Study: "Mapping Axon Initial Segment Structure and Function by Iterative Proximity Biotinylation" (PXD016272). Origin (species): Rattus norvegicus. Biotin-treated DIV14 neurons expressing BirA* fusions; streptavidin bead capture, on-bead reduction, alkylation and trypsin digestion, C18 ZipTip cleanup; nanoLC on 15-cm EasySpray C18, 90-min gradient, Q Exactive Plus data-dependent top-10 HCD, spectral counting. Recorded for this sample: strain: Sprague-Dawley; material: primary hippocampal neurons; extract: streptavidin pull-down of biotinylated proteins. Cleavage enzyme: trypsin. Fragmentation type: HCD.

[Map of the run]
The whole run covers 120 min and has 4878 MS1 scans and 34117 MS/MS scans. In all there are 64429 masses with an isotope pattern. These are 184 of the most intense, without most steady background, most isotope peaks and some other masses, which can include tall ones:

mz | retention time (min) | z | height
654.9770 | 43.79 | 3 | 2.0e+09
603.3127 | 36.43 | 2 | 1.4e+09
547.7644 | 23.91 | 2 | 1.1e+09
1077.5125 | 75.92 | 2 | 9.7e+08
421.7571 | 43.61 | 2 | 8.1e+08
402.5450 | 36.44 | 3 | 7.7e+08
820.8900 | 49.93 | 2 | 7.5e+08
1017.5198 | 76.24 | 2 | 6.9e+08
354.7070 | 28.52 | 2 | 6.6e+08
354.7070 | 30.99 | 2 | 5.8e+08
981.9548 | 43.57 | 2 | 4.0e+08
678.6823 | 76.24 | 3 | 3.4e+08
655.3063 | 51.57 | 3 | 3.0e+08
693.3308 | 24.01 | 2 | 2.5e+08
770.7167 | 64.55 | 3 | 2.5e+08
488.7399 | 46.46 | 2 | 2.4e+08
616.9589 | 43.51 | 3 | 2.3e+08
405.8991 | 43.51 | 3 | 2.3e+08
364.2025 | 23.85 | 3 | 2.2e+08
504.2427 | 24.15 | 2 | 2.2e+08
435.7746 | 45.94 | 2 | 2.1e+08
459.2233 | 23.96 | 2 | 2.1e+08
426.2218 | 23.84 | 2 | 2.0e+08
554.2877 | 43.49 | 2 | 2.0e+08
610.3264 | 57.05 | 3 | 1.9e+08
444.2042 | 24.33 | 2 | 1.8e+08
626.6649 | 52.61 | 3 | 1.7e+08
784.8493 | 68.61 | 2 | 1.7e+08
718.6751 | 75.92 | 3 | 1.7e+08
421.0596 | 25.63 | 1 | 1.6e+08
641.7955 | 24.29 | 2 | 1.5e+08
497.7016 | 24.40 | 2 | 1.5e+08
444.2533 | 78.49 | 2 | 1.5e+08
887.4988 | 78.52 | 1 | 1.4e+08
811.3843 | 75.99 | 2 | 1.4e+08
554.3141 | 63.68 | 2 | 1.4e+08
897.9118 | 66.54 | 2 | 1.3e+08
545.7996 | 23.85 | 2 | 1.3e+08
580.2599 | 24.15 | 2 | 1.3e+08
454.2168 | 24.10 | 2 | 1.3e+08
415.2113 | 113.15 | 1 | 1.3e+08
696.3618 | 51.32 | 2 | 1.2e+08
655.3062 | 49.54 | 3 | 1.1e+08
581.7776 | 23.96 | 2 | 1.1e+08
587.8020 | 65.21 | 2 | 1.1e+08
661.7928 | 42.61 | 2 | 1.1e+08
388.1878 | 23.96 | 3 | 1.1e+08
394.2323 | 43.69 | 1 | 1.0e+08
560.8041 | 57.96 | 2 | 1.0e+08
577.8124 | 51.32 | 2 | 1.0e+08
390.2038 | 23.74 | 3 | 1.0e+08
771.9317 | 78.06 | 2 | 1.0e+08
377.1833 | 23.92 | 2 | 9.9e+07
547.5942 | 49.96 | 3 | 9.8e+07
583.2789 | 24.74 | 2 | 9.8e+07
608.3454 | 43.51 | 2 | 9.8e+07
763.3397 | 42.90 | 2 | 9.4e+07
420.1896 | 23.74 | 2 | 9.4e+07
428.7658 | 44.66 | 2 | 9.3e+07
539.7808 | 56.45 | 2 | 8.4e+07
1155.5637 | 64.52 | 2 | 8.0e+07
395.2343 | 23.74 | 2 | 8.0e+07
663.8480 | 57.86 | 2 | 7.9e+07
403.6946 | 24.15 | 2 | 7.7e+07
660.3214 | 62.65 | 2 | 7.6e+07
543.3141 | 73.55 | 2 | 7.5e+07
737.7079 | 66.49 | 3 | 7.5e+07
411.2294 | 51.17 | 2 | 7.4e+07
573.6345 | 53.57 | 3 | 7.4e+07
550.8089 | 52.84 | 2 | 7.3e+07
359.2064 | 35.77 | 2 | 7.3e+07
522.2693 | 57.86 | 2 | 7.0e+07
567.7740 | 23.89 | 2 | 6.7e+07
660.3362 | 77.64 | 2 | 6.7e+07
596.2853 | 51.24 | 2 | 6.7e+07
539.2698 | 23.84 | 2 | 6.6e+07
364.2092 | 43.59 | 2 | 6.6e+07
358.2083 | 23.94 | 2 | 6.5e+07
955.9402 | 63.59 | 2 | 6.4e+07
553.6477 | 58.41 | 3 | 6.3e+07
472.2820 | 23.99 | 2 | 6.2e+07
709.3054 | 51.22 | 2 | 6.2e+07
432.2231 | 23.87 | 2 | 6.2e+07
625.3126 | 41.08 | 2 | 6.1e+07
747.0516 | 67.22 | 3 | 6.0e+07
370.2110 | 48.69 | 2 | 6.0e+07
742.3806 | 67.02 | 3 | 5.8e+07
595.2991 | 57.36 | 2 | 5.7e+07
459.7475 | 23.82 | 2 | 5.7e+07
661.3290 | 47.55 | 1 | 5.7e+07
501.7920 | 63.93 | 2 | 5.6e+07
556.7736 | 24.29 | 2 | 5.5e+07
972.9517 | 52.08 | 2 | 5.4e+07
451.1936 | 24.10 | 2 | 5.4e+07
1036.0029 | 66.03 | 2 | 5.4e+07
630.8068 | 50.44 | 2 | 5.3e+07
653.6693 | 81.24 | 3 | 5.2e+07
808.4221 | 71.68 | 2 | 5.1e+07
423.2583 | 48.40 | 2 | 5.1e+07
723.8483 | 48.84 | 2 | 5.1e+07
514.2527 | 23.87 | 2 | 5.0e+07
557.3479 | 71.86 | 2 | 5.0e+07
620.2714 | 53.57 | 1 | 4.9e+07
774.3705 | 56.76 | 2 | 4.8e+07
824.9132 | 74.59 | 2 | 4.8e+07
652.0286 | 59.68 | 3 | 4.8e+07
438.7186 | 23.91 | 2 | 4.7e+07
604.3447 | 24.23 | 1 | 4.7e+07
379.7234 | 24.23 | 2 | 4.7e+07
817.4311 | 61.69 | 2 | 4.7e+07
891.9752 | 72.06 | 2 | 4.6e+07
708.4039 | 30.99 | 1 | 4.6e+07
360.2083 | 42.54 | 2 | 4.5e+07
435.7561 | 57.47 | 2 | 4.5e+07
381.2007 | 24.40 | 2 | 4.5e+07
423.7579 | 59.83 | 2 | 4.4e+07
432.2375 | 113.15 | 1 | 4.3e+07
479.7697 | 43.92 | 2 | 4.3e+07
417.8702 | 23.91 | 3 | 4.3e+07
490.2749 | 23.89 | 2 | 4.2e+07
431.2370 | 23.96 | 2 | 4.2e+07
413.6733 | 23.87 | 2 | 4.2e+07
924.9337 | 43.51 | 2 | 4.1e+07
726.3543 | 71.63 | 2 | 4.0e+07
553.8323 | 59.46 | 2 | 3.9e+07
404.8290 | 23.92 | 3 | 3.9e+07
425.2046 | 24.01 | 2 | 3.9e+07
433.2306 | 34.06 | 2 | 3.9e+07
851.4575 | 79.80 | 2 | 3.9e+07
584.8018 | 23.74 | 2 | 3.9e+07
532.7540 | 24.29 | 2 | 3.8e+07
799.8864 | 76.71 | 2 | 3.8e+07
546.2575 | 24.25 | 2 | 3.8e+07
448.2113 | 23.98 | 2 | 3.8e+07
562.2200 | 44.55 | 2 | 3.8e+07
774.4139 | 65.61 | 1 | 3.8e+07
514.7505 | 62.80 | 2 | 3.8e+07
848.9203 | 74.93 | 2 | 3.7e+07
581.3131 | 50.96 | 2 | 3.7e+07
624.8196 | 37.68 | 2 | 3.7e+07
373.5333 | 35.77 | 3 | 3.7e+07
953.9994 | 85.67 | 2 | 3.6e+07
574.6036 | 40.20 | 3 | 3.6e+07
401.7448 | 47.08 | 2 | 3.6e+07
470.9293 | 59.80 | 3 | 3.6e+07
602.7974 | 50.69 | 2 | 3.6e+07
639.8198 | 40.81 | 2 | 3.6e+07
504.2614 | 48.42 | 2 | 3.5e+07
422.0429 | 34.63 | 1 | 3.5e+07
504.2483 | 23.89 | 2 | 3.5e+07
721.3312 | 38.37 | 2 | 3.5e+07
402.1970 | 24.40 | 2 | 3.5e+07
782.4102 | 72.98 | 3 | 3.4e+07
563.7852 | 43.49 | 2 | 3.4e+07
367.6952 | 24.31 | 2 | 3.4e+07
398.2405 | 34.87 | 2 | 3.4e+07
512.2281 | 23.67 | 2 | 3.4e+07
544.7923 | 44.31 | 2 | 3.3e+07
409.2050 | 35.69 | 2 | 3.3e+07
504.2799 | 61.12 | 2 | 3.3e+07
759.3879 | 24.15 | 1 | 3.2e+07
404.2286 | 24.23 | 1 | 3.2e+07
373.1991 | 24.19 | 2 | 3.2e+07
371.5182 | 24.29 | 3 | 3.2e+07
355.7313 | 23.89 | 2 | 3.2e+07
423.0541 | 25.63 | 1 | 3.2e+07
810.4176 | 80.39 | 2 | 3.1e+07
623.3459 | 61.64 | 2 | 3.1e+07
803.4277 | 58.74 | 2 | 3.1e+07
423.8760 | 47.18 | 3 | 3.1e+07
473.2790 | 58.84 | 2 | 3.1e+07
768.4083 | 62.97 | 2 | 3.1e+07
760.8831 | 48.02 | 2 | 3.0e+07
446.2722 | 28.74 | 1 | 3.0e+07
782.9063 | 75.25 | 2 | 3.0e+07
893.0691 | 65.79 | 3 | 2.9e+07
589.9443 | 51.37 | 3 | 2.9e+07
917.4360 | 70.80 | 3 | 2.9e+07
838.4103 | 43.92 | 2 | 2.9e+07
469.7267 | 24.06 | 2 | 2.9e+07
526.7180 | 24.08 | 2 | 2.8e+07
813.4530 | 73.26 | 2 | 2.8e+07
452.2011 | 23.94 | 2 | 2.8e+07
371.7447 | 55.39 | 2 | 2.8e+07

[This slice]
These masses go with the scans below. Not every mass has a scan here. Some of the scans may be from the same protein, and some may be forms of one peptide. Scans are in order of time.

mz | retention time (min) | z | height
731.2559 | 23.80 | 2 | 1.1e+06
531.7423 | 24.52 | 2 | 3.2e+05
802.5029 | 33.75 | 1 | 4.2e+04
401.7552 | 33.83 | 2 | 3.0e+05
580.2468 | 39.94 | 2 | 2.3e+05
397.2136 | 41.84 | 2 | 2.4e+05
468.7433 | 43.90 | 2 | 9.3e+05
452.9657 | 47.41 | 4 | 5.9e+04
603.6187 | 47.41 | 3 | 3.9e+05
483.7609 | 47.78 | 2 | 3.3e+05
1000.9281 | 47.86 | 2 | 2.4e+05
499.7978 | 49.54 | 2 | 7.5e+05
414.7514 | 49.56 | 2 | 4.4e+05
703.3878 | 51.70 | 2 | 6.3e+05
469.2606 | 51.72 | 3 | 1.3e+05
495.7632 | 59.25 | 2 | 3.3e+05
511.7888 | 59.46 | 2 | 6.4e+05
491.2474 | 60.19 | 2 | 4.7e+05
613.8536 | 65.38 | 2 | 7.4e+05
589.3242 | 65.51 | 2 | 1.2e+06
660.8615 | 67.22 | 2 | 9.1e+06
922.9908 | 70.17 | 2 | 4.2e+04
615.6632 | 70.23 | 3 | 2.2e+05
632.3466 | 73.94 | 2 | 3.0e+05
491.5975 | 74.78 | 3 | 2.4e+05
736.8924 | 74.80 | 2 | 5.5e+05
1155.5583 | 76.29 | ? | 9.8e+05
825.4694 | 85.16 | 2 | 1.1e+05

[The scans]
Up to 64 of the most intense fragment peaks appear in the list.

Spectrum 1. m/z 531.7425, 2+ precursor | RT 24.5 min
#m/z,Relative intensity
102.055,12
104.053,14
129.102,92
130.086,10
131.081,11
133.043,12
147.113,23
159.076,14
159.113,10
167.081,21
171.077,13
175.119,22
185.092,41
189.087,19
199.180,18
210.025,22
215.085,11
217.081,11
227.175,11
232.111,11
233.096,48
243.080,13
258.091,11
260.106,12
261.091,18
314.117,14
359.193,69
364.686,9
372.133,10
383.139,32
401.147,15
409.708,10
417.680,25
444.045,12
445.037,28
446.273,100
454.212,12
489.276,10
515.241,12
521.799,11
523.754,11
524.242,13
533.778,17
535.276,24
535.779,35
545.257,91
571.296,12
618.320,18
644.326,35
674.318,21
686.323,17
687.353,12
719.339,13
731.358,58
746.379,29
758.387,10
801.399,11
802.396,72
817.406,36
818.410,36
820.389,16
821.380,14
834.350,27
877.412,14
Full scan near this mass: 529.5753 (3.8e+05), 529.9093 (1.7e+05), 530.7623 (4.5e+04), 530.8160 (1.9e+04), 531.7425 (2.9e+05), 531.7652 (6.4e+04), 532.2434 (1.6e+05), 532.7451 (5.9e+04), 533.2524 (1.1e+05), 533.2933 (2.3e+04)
Ranking:
1. EMASVGEPDK (99%)
From: F-actin monooxygenase (Mical3, A0A8I6A4K7)
Peak identities:
- a1+, 102.06
- immonium M, 104.05
- y1-H2O+, 129.10
- y1-NH3+, 130.09
- y1+, 147.11
- a2+, 233.10
- b2-H2O+, 243.08
- b2+, 261.09
- b3-H2O+, 314.12
- y3+, 359.19
- b4-H2O+, 401.15
- y5+, 545.26
- y6+, 644.33
- y7+, 731.36
- y8+, 802.40

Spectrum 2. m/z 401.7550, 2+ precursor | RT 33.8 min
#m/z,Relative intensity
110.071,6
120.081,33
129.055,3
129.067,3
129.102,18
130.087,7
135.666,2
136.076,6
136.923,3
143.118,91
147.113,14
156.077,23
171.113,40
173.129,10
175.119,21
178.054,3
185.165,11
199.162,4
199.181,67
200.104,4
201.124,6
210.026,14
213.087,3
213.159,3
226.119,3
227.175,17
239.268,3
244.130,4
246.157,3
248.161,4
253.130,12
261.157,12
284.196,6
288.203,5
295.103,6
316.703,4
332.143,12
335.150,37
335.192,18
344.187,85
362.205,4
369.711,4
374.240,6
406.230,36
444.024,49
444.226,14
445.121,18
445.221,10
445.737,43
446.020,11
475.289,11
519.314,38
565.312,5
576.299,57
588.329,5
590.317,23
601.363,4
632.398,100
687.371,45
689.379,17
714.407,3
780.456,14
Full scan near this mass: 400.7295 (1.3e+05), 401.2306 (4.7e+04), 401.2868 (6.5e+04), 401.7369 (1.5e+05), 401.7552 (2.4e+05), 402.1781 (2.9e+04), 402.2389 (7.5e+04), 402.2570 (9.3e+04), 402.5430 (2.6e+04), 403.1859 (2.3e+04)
Ranking:
1. AVLIASTK (99%)
From: F-actin monooxygenase (Mical3, A0A8I6A4K7)
Peak identities:
- y1-H2O+, 129.10
- y1-NH3+, 130.09
- a2+, 143.12
- y1+, 147.11
- b2+, 171.11
- y2+, 248.16
- b3+, 284.20
- y6++, 316.70
- y3+, 335.19
- y4+, 406.23
- y5+, 519.31
- y6+, 632.40

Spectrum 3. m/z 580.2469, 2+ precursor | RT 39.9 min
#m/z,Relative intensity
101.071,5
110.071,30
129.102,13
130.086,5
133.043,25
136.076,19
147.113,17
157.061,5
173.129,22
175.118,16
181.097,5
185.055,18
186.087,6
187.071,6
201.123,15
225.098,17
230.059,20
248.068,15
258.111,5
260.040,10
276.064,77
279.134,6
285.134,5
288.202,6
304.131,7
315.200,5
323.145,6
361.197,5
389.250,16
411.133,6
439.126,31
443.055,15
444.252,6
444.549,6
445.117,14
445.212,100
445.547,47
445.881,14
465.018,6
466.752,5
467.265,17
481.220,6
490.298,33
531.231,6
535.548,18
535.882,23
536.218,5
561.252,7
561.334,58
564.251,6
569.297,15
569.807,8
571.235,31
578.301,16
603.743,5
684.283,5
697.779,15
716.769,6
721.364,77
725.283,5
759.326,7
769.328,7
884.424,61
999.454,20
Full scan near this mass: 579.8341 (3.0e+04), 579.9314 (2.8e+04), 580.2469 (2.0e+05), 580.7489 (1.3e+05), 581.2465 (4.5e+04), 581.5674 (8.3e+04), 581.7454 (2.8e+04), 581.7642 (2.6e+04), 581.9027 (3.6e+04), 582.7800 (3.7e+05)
Ranking:
1. C(cam)DYC(cam)ATTLR (99%)
From: F-actin monooxygenase (Mical3, A0A8I6A4K7)
Peak identities:
- a1+, 133.04
- immonium Y, 136.08
- y1+, 175.12
- a2+, 248.07
- b2+, 276.06
- y2+, 288.20
- y3+, 389.25
- a3+, 411.13
- b3+, 439.13
- y4+, 490.30
- y5+, 561.33
- p-H2O++, 571.24
- y6+, 721.36
- y7+, 884.42
- y8+, 999.45

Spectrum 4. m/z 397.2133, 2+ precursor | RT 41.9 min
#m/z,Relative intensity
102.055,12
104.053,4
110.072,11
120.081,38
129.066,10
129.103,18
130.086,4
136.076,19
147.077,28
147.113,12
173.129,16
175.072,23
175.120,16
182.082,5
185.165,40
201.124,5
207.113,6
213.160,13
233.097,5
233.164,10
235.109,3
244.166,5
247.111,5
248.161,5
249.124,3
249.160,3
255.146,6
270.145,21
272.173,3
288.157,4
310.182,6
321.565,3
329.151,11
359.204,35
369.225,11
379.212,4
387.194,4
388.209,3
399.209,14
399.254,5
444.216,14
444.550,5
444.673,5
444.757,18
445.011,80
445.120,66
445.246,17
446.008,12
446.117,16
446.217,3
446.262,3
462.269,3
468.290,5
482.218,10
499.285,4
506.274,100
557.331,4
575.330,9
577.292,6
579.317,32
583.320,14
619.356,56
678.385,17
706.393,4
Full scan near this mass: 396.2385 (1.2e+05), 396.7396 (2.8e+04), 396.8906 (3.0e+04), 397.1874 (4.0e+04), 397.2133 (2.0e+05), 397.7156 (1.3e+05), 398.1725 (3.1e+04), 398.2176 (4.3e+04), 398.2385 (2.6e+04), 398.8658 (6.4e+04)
Ranking:
1. SSLFSPR (99%)
From: F-actin monooxygenase (Mical3, A0A8I6A4K7)
Peak identities:
- immonium F, 120.08
- a2+, 147.08
- b2+, 175.07
- y1+, 175.12
- y2-NH3+, 255.15
- b3-H2O+, 270.15
- y2+, 272.17
- b3+, 288.16
- y5++, 310.18
- y3+, 359.20
- p-H2O++, 388.21
- int(LFSP), 445.25
- y4+, 506.27
- y5+, 619.36
- y6+, 706.39

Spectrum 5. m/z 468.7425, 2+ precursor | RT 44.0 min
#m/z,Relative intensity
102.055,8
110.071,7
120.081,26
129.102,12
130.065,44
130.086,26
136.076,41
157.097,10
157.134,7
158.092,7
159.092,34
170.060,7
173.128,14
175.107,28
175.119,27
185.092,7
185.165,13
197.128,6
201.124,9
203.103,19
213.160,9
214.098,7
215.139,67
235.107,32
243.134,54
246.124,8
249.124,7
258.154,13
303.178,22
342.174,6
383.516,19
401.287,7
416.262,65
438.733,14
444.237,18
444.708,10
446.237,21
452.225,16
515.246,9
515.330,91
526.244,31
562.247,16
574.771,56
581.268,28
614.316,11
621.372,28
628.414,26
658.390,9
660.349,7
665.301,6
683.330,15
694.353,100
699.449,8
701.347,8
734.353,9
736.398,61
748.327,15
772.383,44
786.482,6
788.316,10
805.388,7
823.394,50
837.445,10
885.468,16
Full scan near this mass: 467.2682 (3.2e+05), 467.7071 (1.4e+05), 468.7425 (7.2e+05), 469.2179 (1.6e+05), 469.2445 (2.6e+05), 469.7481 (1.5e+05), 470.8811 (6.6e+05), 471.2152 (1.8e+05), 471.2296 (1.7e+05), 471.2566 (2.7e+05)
Ranking:
1. IELENYR (99%)
From: F-actin monooxygenase (Mical3, A0A8I6A4K7)
Peak identities:
- immonium E, 102.06
- immonium Y, 136.08
- y1-NH3+, 158.09
- y1+, 175.12
- a2+, 215.14
- b2+, 243.13
- y3+, 452.23
- y4+, 581.27
- y5+, 694.35
- y6-H2O+, 805.39
- y6+, 823.39
Probable co-eluting peptide: KQEEVSAIVIQR, charge 3, m/z 467.27; its peaks: y2+ 303.18, y3+ 416.26, b4+ 515.25, y4+ 515.33, b5+ 614.32, y5+ 628.41, y6+ 699.45, b6+ 701.35, b7+ 772.38, y7+ 786.48, b8+ 885.47

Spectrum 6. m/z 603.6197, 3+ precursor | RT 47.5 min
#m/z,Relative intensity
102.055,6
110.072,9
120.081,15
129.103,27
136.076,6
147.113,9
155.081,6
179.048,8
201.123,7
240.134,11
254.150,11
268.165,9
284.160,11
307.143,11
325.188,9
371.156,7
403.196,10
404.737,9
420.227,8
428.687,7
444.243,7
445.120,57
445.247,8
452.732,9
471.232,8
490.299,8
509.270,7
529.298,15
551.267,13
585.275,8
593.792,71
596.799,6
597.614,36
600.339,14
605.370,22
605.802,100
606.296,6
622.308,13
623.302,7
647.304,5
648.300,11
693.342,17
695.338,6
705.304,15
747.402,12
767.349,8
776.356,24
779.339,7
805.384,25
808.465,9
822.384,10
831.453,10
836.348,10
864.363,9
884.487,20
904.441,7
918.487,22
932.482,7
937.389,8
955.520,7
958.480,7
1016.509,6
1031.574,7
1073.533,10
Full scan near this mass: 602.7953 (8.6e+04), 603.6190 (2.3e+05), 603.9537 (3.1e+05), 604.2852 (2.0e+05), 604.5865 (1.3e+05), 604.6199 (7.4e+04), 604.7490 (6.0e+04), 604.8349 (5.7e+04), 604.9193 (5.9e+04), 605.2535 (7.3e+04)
Ranking:
1. EKEEDKDLEAAMLC(cam)K (99%)
From: F-actin monooxygenase (Mical3, A0A8I6A4K7)
Peak identities:
- a1+, 102.06
- y1-H2O+, 129.10
- y1+, 147.11
- b2-H2O+, 240.13
- y2+, 307.14
- y3+, 420.23
- b7-H2O++, 428.69
- y4+, 551.27
- b10-H2O++, 585.28
- p-H2O+++, 597.61
- y5+, 622.31
- y6+, 693.34
- y13-H2O++, 767.35
- y13++, 776.36
- y7+, 822.38

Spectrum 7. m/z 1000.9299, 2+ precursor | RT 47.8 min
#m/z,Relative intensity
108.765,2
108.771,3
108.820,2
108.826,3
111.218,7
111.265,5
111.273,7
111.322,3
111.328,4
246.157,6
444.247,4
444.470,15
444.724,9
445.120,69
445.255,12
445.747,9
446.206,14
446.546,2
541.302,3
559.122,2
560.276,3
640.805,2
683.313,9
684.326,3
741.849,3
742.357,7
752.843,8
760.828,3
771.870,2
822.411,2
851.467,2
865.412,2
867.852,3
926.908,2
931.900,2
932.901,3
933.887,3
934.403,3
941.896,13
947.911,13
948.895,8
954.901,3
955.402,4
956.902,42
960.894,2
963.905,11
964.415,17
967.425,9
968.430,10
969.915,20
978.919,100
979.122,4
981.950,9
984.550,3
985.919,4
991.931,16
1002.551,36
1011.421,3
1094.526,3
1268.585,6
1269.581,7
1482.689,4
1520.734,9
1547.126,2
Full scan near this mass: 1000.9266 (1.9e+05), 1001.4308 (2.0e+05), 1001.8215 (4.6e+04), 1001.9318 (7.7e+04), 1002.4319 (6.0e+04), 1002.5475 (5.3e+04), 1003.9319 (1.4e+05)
Ranking: no confident match

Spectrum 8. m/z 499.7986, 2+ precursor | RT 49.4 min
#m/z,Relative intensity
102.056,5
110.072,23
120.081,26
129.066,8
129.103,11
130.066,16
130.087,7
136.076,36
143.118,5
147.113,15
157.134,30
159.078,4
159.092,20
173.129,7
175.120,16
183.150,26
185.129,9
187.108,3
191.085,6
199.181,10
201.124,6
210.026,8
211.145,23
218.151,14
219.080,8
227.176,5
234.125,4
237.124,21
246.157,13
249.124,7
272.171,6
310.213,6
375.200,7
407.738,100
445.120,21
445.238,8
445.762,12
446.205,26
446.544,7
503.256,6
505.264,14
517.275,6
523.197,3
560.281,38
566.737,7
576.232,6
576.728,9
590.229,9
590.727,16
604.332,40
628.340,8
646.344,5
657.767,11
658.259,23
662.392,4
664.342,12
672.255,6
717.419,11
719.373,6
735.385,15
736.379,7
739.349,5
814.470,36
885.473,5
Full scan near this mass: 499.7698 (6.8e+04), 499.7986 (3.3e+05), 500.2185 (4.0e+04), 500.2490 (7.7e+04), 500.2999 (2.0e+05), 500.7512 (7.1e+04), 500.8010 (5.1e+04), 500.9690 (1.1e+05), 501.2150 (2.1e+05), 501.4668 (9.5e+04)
Ranking:
1. ALPLVSAEAK (99%)
From: F-actin monooxygenase (Mical3, A0A8I6A4K7)
Peak identities:
- immonium E, 102.06
- y1-H2O+, 129.10
- y1-NH3+, 130.09
- y1+, 147.11
- a2+, 157.13
- b2+, 185.13
- y2-NH3+, 201.12
- y2+, 218.15
- int(PLV), 310.21
- y8++, 407.74
- y5+, 505.26
- y6+, 604.33
- y7+, 717.42
- y8+, 814.47

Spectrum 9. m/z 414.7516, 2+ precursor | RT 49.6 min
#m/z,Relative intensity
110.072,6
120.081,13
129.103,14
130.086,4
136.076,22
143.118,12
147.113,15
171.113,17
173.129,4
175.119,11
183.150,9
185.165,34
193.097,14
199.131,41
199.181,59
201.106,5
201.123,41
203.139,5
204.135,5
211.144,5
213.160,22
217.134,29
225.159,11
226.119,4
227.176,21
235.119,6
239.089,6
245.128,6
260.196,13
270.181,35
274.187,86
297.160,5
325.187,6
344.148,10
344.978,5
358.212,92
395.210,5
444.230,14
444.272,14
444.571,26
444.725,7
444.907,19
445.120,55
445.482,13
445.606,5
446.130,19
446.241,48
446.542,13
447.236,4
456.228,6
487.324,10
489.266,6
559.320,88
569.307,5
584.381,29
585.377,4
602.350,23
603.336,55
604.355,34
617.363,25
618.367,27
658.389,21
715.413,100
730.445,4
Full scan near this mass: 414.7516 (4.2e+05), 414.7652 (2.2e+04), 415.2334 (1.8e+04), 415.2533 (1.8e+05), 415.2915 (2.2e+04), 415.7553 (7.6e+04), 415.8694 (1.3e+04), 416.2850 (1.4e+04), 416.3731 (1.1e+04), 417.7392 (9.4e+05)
Ranking:
1. LGVLGDVR (99%)
From: Arf-GAP with GTPase, ANK repeat and PH domain-containing protein 2 (Agap2, Q8CGU4)
Peak identities:
- a2+, 143.12
- b2+, 171.11
- y1+, 175.12
- b3+, 270.18
- y2+, 274.19
- y7++, 358.21
- y4+, 446.24
- y5+, 559.32
- y6+, 658.39
- y7+, 715.41

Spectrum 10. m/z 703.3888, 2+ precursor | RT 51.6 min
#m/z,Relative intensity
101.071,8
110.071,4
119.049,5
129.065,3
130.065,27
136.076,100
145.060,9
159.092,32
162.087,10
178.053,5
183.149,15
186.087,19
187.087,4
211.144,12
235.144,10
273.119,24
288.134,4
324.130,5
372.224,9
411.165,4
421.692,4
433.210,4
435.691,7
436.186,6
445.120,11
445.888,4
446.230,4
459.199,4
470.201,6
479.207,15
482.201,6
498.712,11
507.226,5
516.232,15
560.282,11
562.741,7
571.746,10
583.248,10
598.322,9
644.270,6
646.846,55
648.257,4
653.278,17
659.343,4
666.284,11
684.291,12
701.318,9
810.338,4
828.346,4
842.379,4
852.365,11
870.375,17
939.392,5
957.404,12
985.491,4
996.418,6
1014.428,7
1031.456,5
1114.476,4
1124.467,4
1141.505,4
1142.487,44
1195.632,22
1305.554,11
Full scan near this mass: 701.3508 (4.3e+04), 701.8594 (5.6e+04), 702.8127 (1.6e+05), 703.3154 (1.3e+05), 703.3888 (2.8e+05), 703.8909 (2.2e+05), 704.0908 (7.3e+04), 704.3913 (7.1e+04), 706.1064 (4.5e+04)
Ranking:
1. LPPLEQEVQPQK (90%)
From: F-actin monooxygenase (Mical3, A0A8I6A4K7)
Peak identities:
- immonium Q, 101.07
- a2+, 183.15
- b2+, 211.14
- y3+, 372.22
- y10++, 598.32
- y11++, 646.85
- y8+, 985.49
- y10+, 1195.63

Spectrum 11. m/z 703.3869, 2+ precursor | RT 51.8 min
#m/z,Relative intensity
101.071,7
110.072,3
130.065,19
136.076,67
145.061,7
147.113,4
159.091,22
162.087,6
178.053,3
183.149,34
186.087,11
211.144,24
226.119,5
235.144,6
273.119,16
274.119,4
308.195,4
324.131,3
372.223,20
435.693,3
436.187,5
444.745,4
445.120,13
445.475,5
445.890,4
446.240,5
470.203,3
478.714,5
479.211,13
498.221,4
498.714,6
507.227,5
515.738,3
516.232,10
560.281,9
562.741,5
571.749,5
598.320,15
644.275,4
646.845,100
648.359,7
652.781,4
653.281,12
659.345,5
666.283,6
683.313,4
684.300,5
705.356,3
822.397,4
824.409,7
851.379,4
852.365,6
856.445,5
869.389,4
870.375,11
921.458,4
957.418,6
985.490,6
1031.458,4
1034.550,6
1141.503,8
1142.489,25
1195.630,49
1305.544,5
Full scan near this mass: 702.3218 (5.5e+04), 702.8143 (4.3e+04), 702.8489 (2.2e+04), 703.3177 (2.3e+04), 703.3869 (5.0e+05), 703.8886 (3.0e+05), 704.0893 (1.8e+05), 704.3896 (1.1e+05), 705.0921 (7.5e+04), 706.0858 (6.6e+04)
The same precursor as scan 10 and at about the same time. Recurring here: scan 10's b2+, y3+, y8+, y10+, y10++ and y11++.
Ranking:
1. LPPLEQEVQPQK (99%)
From: F-actin monooxygenase (Mical3, A0A8I6A4K7)
Peak identities:
- immonium Q, 101.07
- y1+, 147.11
- a2+, 183.15
- b2+, 211.14
- b3+, 308.20
- y3+, 372.22
- y10++, 598.32
- y11++, 646.85
- y7+, 856.45
- y8+, 985.49
- b9+, 1034.55
- y10+, 1195.63

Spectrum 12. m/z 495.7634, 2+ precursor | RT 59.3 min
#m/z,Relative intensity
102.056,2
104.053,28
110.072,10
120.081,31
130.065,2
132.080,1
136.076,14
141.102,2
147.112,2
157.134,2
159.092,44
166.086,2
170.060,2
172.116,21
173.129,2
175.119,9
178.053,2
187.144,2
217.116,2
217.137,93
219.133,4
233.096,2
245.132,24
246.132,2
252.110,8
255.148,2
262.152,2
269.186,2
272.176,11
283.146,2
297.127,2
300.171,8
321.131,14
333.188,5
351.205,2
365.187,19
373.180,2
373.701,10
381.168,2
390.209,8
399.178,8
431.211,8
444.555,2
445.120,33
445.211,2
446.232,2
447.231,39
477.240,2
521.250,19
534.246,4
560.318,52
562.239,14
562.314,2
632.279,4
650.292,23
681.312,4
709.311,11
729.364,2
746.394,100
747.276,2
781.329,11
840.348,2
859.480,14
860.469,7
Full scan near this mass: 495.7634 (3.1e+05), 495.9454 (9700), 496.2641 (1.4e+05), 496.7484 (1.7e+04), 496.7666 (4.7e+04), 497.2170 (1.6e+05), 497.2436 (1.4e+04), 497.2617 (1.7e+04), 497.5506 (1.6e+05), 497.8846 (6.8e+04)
Ranking:
1. MLWLNASR (99%)
From: FACT complex subunit SSRP1 (Ssrp1, Q04931)
Peak identities:
- immonium M, 104.05
- immonium W, 159.09
- y1+, 175.12
- a2+, 217.14
- b2+, 245.13
- y2+, 262.15
- int(LW-CO), 272.18
- int(LW), 300.17
- y3+, 333.19
- y6-NH3++, 365.19
- y6++, 373.70
- b3+, 431.21
- y4+, 447.23
- y5+, 560.32
- y6+, 746.39
- y7+, 859.48

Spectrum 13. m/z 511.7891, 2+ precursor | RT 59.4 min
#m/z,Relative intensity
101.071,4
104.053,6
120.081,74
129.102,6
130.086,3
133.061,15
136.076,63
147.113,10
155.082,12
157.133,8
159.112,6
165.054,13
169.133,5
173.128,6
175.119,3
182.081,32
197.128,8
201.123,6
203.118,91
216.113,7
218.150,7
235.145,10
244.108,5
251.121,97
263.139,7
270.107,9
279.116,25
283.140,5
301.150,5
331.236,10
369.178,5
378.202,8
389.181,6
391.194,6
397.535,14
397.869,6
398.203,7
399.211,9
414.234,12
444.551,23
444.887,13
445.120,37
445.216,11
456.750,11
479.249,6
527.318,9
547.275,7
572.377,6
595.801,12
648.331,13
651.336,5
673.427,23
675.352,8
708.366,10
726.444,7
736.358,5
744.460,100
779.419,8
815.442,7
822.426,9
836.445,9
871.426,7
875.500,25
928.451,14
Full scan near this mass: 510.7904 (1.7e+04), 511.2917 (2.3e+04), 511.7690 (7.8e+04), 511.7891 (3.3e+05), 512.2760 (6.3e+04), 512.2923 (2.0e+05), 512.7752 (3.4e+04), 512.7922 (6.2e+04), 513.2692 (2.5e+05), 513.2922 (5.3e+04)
Ranking:
1. FMATQLLAK (99%)
From: F-actin monooxygenase (Mical3, A0A8I6A4K7)
Peak identities:
- immonium Q, 101.07
- immonium M, 104.05
- immonium F, 120.08
- y1-H2O+, 129.10
- y1-NH3+, 130.09
- y1+, 147.11
- y2-NH3+, 201.12
- y2+, 218.15
- a2+, 251.12
- b2+, 279.12
- int(ATQ-H2O), 283.14
- int(ATQ), 301.15
- y3+, 331.24
- int(ATQL), 414.23
- y5+, 572.38
- y6+, 673.43
- y7-H2O+, 726.44
- y7+, 744.46
- y8+, 875.50

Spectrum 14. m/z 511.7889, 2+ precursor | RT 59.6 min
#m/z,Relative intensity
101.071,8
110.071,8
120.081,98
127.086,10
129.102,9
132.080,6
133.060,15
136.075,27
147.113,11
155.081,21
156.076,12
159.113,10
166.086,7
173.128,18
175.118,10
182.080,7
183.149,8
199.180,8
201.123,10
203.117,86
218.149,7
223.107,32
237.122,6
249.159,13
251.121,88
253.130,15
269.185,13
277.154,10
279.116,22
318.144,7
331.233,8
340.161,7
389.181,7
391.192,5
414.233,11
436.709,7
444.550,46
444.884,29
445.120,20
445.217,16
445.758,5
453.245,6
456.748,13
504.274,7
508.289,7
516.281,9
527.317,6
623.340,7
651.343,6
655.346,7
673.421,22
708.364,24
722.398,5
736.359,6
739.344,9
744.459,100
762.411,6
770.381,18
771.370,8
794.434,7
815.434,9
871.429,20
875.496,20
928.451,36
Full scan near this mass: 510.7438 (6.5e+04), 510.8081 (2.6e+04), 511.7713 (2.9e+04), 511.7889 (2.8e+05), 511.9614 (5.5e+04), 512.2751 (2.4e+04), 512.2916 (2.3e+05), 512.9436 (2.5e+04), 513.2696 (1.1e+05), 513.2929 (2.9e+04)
Same precursor as scan 13 and at about the same time. Shared peaks include scan 13's b2+, y1+, y2+, y3+, y6+, y7+ and y8+.
Ranking:
1. FMATQLLAK (99%)
From: F-actin monooxygenase (Mical3, A0A8I6A4K7)
Peak identities:
- immonium Q, 101.07
- immonium F, 120.08
- y1-H2O+, 129.10
- y1+, 147.11
- y2-NH3+, 201.12
- y2+, 218.15
- a2+, 251.12
- b2+, 279.12
- y3+, 331.23
- int(ATQL), 414.23
- y6+, 673.42
- y7+, 744.46
- y8+, 875.50

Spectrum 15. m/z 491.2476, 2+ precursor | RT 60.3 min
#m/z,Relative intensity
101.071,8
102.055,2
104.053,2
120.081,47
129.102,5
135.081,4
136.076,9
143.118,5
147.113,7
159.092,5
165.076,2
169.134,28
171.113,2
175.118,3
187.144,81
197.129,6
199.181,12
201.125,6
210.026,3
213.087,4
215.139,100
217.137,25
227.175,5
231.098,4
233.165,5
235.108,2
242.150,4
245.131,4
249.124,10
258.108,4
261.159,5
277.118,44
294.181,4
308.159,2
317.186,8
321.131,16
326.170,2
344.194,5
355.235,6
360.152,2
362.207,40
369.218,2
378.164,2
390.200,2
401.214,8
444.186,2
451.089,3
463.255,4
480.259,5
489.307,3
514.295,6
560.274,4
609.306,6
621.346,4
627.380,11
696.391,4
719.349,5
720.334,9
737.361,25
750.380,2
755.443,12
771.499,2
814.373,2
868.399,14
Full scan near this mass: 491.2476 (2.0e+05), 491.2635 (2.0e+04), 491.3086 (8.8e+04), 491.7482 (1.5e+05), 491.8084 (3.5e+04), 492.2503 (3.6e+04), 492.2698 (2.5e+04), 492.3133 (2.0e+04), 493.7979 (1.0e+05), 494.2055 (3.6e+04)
Ranking:
1. LMQEWFK (99%)
From: F-actin monooxygenase (Mical3, A0A8I6A4K7)
Peak identities:
- immonium Q, 101.07
- immonium E, 102.06
- immonium M, 104.05
- immonium F, 120.08
- y1-H2O+, 129.10
- y1+, 147.11
- immonium W, 159.09
- a2+, 217.14
- b2+, 245.13
- y2+, 294.18
- int(QEW), 444.19
- y3+, 480.26
- y4+, 609.31
- y5-H2O+, 719.35
- y5-NH3+, 720.33
- y5+, 737.36
- y6+, 868.40

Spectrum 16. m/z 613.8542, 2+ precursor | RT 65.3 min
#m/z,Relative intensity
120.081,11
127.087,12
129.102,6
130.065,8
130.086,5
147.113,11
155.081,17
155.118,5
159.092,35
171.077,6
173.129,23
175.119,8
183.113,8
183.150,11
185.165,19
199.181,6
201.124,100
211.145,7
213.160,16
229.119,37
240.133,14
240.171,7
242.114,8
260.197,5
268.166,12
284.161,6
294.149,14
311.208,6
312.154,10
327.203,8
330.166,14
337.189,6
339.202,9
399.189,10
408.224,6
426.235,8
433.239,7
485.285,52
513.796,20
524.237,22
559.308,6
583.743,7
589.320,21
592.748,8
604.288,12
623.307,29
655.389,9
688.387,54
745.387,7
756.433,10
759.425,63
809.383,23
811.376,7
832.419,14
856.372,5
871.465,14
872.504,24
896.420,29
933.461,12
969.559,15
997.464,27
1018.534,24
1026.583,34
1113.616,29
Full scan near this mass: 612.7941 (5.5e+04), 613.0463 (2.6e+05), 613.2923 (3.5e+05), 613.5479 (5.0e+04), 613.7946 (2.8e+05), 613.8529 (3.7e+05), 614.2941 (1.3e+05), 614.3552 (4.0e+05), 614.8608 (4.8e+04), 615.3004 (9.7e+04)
Ranking:
1. LSGPLAVEEALK (99%)
From: F-actin monooxygenase (Mical3, A0A8I6A4K7)
Peak identities:
- int(GP-CO), 127.09
- y1-H2O+, 129.10
- y1-NH3+, 130.09
- y1+, 147.11
- int(GP), 155.08
- a2+, 173.13
- b2-H2O+, 183.11
- int(PL-CO), 183.15
- b2+, 201.12
- int(PL), 211.15
- int(VE), 229.12
- b3-H2O+, 240.13
- int(SGP), 242.11
- y2+, 260.20
- int(GPL), 268.17
- b4-H2O+, 337.19
- int(GPLA), 339.20
- y9++, 485.29
- y10++, 513.80
- y5+, 589.32
- y6+, 688.39
- y7+, 759.43
- y8+, 872.50
- y9+, 969.56
- y10+, 1026.58
- y11+, 1113.62

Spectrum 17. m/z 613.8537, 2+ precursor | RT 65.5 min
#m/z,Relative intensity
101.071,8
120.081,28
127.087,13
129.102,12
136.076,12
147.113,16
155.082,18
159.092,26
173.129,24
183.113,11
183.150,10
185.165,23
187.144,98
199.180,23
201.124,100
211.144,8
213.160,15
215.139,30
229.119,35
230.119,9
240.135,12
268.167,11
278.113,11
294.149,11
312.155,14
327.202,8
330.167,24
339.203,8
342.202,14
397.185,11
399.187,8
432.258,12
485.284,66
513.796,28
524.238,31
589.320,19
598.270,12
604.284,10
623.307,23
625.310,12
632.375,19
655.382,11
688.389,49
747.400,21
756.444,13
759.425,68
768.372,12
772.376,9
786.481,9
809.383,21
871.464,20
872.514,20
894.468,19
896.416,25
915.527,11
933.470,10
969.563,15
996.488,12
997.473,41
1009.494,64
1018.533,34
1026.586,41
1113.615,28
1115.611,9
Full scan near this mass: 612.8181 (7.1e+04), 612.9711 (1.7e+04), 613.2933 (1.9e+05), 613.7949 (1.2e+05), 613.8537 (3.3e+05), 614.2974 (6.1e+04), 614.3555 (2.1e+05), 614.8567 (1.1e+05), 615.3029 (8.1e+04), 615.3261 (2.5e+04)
The same precursor as scan 16 and at about the same time. Shared peaks include that scan's y6+, y7+, y8+, y9+, y9++, y10+, y10++ and y11+.
Ranking:
1. LSGPLAVEEALK (99%)
From: F-actin monooxygenase (Mical3, A0A8I6A4K7)
Peak identities:
- y1-H2O+, 129.10
- y1+, 147.11
- a2+, 173.13
- b2-H2O+, 183.11
- b2+, 201.12
- b3-H2O+, 240.14
- int(GPL), 268.17
- int(GPLA), 339.20
- y9++, 485.28
- y10++, 513.80
- y5+, 589.32
- y6+, 688.39
- y7+, 759.43
- y8+, 872.51
- y9+, 969.56
- y10+, 1026.59
- y11+, 1113.62

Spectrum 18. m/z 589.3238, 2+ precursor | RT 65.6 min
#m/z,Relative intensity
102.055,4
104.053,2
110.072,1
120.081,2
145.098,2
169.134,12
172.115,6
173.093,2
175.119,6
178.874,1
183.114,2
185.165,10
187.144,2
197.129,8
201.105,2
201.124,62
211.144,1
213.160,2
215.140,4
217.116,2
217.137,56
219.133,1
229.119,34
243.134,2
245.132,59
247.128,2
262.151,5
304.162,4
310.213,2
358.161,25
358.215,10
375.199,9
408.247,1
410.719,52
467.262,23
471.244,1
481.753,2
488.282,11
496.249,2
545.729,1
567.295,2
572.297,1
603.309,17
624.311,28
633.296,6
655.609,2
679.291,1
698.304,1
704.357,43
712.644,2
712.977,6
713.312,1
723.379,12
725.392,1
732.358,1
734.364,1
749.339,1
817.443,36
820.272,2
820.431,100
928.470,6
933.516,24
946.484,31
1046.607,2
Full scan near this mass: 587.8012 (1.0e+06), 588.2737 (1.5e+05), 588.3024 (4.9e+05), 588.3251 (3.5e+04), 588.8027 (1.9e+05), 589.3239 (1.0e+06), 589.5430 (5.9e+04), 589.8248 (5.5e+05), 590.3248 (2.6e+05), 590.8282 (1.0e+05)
Ranking:
1. MLLHQRSHR (90%)
From: Zinc finger protein 467 (Znf467, Q5RJR4)
Peak identities:
- immonium M, 104.05
- immonium H, 110.07
- y1+, 175.12
- a2+, 217.14
- b2+, 245.13
- b3+, 358.22
- y6++, 410.72
- y7++, 467.26
- y6+, 820.43
- y7+, 933.52
- y8+, 1046.61
Probable co-eluting peptide: DLELTDLAER, charge 2, m/z 587.80; its peaks: b2+ 229.12, y2+ 304.16, b3+ 358.16, y3+ 375.20, b4+ 471.24, y4+ 488.28, b5+ 572.30, y5+ 603.31, y6+ 704.36, y7+ 817.44, y8+ 946.48

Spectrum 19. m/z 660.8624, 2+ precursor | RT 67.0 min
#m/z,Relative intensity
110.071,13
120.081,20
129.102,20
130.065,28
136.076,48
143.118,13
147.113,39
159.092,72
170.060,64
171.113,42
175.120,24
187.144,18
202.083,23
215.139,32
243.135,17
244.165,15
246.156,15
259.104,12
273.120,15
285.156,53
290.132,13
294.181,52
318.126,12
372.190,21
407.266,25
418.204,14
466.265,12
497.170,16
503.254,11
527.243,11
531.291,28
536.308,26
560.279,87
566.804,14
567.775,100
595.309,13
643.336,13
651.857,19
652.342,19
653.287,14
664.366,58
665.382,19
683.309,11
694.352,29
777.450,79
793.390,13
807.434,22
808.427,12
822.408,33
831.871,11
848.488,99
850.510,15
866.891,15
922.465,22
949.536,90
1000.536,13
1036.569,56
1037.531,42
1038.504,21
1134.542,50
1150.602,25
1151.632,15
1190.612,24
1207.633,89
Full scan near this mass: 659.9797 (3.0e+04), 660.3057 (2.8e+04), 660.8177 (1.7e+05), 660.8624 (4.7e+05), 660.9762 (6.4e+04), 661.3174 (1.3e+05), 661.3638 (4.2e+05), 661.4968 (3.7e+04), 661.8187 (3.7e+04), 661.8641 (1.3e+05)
Ranking:
1. ISKQEAQELFK (99%)
From: Crooked neck-like protein 1 (Crnkl1, P63155)
Peak identities:
- immonium F, 120.08
- y1-H2O+, 129.10
- y1+, 147.11
- y2+, 294.18
- y3+, 407.27
- y4+, 536.31
- y10-H2O++, 595.31
- p-H2O++, 651.86
- y5+, 664.37
- y10-NH3+, 1190.61
- y10+, 1207.63

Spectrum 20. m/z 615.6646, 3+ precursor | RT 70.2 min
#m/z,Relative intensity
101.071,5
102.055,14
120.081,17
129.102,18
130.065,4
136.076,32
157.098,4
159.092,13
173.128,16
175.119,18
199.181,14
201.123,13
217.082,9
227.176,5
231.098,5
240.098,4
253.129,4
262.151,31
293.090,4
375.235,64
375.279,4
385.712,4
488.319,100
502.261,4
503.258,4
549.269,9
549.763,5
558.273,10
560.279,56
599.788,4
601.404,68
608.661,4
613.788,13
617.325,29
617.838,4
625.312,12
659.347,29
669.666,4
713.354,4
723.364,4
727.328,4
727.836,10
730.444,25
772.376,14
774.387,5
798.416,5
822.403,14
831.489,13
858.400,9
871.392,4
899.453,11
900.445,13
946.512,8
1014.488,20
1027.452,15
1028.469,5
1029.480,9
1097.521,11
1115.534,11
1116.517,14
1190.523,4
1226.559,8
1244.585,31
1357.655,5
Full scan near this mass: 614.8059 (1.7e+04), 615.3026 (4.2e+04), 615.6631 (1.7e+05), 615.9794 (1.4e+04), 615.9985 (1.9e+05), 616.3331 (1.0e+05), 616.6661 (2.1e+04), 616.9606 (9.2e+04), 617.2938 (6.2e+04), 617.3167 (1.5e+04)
Ranking:
1. GVILHDYTDTELLLSR (99%)
From: F-actin monooxygenase (Mical3, A0A8I6A4K7)
Peak identities:
- immonium E, 102.06
- a2+, 129.10
- immonium Y, 136.08
- b2+, 157.10
- int(LS-CO), 173.13
- y1+, 175.12
- int(IL-CO), 199.18
- int(LS), 201.12
- int(TD), 217.08
- int(IL), 227.18
- int(TE), 231.10
- y2+, 262.15
- y3+, 375.24
- y4+, 488.32
- b10-H2O++, 549.27
- b10++, 558.27
- y5+, 601.40
- b11-H2O++, 613.79
- y6+, 730.44
- b7+, 798.42
- y7+, 831.49
- b8+, 899.45
- y8+, 946.51
- b9+, 1014.49
- b10-H2O+, 1097.52
- b10+, 1115.53
- b11-H2O+, 1226.56
- b11+, 1244.59
- b12+, 1357.66

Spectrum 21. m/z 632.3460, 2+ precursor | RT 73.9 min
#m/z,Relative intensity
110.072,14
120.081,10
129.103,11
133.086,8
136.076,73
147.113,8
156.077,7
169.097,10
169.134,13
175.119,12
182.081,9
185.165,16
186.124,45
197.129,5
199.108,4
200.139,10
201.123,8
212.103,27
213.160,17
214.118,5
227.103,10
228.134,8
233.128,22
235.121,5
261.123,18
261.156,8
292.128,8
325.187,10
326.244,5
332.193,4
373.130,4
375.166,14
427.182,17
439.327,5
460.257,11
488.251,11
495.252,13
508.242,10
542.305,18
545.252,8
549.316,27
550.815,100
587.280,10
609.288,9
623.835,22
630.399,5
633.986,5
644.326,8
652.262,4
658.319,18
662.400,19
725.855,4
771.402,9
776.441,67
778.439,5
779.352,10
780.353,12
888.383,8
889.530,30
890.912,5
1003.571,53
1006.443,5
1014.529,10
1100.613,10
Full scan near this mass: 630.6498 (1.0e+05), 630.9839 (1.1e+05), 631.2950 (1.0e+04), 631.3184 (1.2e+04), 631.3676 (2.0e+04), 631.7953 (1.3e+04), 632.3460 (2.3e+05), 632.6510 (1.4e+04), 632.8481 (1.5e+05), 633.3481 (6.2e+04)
Ranking:
1. YPNININFLR (99%)
From: F-actin monooxygenase (Mical3, A0A8I6A4K7)
Peak identities:
- immonium F, 120.08
- immonium Y, 136.08
- y1+, 175.12
- int(NI-CO), 200.14
- int(PN), 212.10
- int(NI), 228.13
- a2+, 233.13
- b2+, 261.12
- int(PNI), 325.19
- b3+, 375.17
- a4+, 460.26
- b4+, 488.25
- y9-NH3++, 542.31
- y4+, 549.32
- y9++, 550.82
- p-NH3++, 623.84
- y5+, 662.40
- y6+, 776.44
- y7+, 889.53
- y8+, 1003.57
- y9+, 1100.61

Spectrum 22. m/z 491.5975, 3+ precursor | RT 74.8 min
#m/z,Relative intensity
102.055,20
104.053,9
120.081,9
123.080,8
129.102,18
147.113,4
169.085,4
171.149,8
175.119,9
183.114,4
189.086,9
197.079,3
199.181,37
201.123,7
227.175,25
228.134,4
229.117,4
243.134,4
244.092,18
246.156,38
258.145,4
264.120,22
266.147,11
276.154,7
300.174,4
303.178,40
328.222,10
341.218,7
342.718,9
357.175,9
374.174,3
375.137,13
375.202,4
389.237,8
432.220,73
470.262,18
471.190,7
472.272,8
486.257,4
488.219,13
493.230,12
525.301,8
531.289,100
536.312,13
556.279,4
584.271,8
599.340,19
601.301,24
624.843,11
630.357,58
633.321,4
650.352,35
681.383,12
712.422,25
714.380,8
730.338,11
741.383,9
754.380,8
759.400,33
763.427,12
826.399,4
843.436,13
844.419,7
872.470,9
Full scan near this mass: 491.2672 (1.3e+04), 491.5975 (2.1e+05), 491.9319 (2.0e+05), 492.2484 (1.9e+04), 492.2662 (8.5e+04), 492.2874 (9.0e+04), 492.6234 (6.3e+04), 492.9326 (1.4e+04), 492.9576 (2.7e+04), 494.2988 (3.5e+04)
Ranking:
1. ILNEMLEVVEQR (99%)
From: F-actin monooxygenase (Mical3, A0A8I6A4K7)
Peak identities:
- immonium E, 102.06
- immonium M, 104.05
- y1+, 175.12
- a2+, 199.18
- int(EV-CO), 201.12
- b2+, 227.18
- int(LN), 228.13
- int(EV), 229.12
- int(LE), 243.13
- int(NE), 244.09
- y4++, 266.15
- y2+, 303.18
- b3+, 341.22
- int(LNE), 357.18
- int(EML), 374.17
- y3+, 432.22
- b4+, 470.26
- int(LNEM), 488.22
- y4+, 531.29
- b5-NH3+, 584.27
- b5+, 601.30
- y5+, 630.36
- b6+, 714.38
- y6-H2O+, 741.38
- y6+, 759.40
- b7-NH3+, 826.40

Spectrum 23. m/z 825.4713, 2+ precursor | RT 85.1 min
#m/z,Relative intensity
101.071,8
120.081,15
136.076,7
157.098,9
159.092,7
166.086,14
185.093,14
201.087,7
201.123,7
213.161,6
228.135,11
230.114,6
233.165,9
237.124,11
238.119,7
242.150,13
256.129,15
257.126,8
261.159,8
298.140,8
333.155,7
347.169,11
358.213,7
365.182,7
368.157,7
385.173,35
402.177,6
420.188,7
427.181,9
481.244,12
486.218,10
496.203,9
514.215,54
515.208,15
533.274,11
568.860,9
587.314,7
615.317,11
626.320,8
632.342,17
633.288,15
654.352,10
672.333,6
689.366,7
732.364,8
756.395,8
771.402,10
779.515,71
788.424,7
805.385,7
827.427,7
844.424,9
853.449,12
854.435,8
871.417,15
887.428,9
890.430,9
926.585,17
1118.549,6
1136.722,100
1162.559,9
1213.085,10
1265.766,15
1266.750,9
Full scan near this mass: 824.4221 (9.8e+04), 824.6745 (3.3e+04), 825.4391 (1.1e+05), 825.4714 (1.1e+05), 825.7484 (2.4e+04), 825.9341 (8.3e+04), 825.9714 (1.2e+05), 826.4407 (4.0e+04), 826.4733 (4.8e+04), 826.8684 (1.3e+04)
Ranking:
1. SPAEEPLFPAPLLLR (90%)
From: F-actin monooxygenase (Mical3, A0A8I6A4K7)
Peak identities:
- immonium F, 120.08
- a2+, 157.10
- b2+, 185.09
- int(AE), 201.09
- a3+, 228.14
- int(LF-CO), 233.17
- b3-H2O+, 238.12
- b3+, 256.13
- int(LF), 261.16
- int(PAE), 298.14
- int(PLF), 358.21
- b4+, 385.17
- int(PAEE), 427.18
- a5+, 486.22
- b5-H2O+, 496.20
- b5+, 514.22
- y10++, 568.86
- y7+, 779.52
- b8+, 871.42
- y8+, 926.59
- b11-H2O+, 1118.55
- y10+, 1136.72
- y11+, 1265.77

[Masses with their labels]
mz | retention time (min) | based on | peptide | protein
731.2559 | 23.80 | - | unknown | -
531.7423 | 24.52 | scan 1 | EMASVGEPDK | Mical3
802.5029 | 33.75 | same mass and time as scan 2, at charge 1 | AVLIASTK | Mical3
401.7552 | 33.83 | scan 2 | AVLIASTK | Mical3
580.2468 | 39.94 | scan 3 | C(cam)DYC(cam)ATTLR | Mical3
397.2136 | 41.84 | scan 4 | SSLFSPR | Mical3
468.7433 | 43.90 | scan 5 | IELENYR | Mical3
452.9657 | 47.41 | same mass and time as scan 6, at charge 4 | EKEEDKDLEAAMLC(cam)K | Mical3
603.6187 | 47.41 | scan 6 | EKEEDKDLEAAMLC(cam)K | Mical3
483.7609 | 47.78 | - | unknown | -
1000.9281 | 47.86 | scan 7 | unknown | -
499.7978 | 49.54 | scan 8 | ALPLVSAEAK | Mical3
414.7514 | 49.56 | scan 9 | LGVLGDVR | Agap2
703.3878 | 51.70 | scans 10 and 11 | LPPLEQEVQPQK | Mical3
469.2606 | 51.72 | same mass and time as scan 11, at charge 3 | LPPLEQEVQPQK | Mical3
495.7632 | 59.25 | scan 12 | MLWLNASR | Ssrp1
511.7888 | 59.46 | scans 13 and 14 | FMATQLLAK | Mical3
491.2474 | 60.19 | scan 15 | LMQEWFK | Mical3
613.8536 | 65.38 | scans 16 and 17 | LSGPLAVEEALK | Mical3
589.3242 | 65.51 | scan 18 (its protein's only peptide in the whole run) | MLLHQRSHR | Znf467 (rests on one peptide)
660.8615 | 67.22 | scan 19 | ISKQEAQELFK | Crnkl1
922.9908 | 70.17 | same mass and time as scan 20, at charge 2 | GVILHDYTDTELLLSR | Mical3
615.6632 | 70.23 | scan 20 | GVILHDYTDTELLLSR | Mical3
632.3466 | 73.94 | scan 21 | YPNININFLR | Mical3
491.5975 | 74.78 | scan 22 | ILNEMLEVVEQR | Mical3
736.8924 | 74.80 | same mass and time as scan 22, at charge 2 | ILNEMLEVVEQR | Mical3
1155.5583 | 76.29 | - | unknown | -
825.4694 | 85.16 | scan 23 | SPAEEPLFPAPLLLR | Mical3

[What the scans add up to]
- Scans 1, 2, 3, 4, 5, 6, 8, 10, 11, 13, 14, 15, 16, 17, 20, 21, 22 and 23: 15 peptides of F-actin monooxygenase (Mical3, A0A8I6A4K7). These scans cover residues 312-327, 471-480, 600-609, 641-648, 724-732, 943-951, 1043-1049, 1391-1405, 1512-1523, 1770-1781, 1783-1792, 1897-1903, 2091-2097, 2154-2165 and 2179-2193 of its 2200 residues.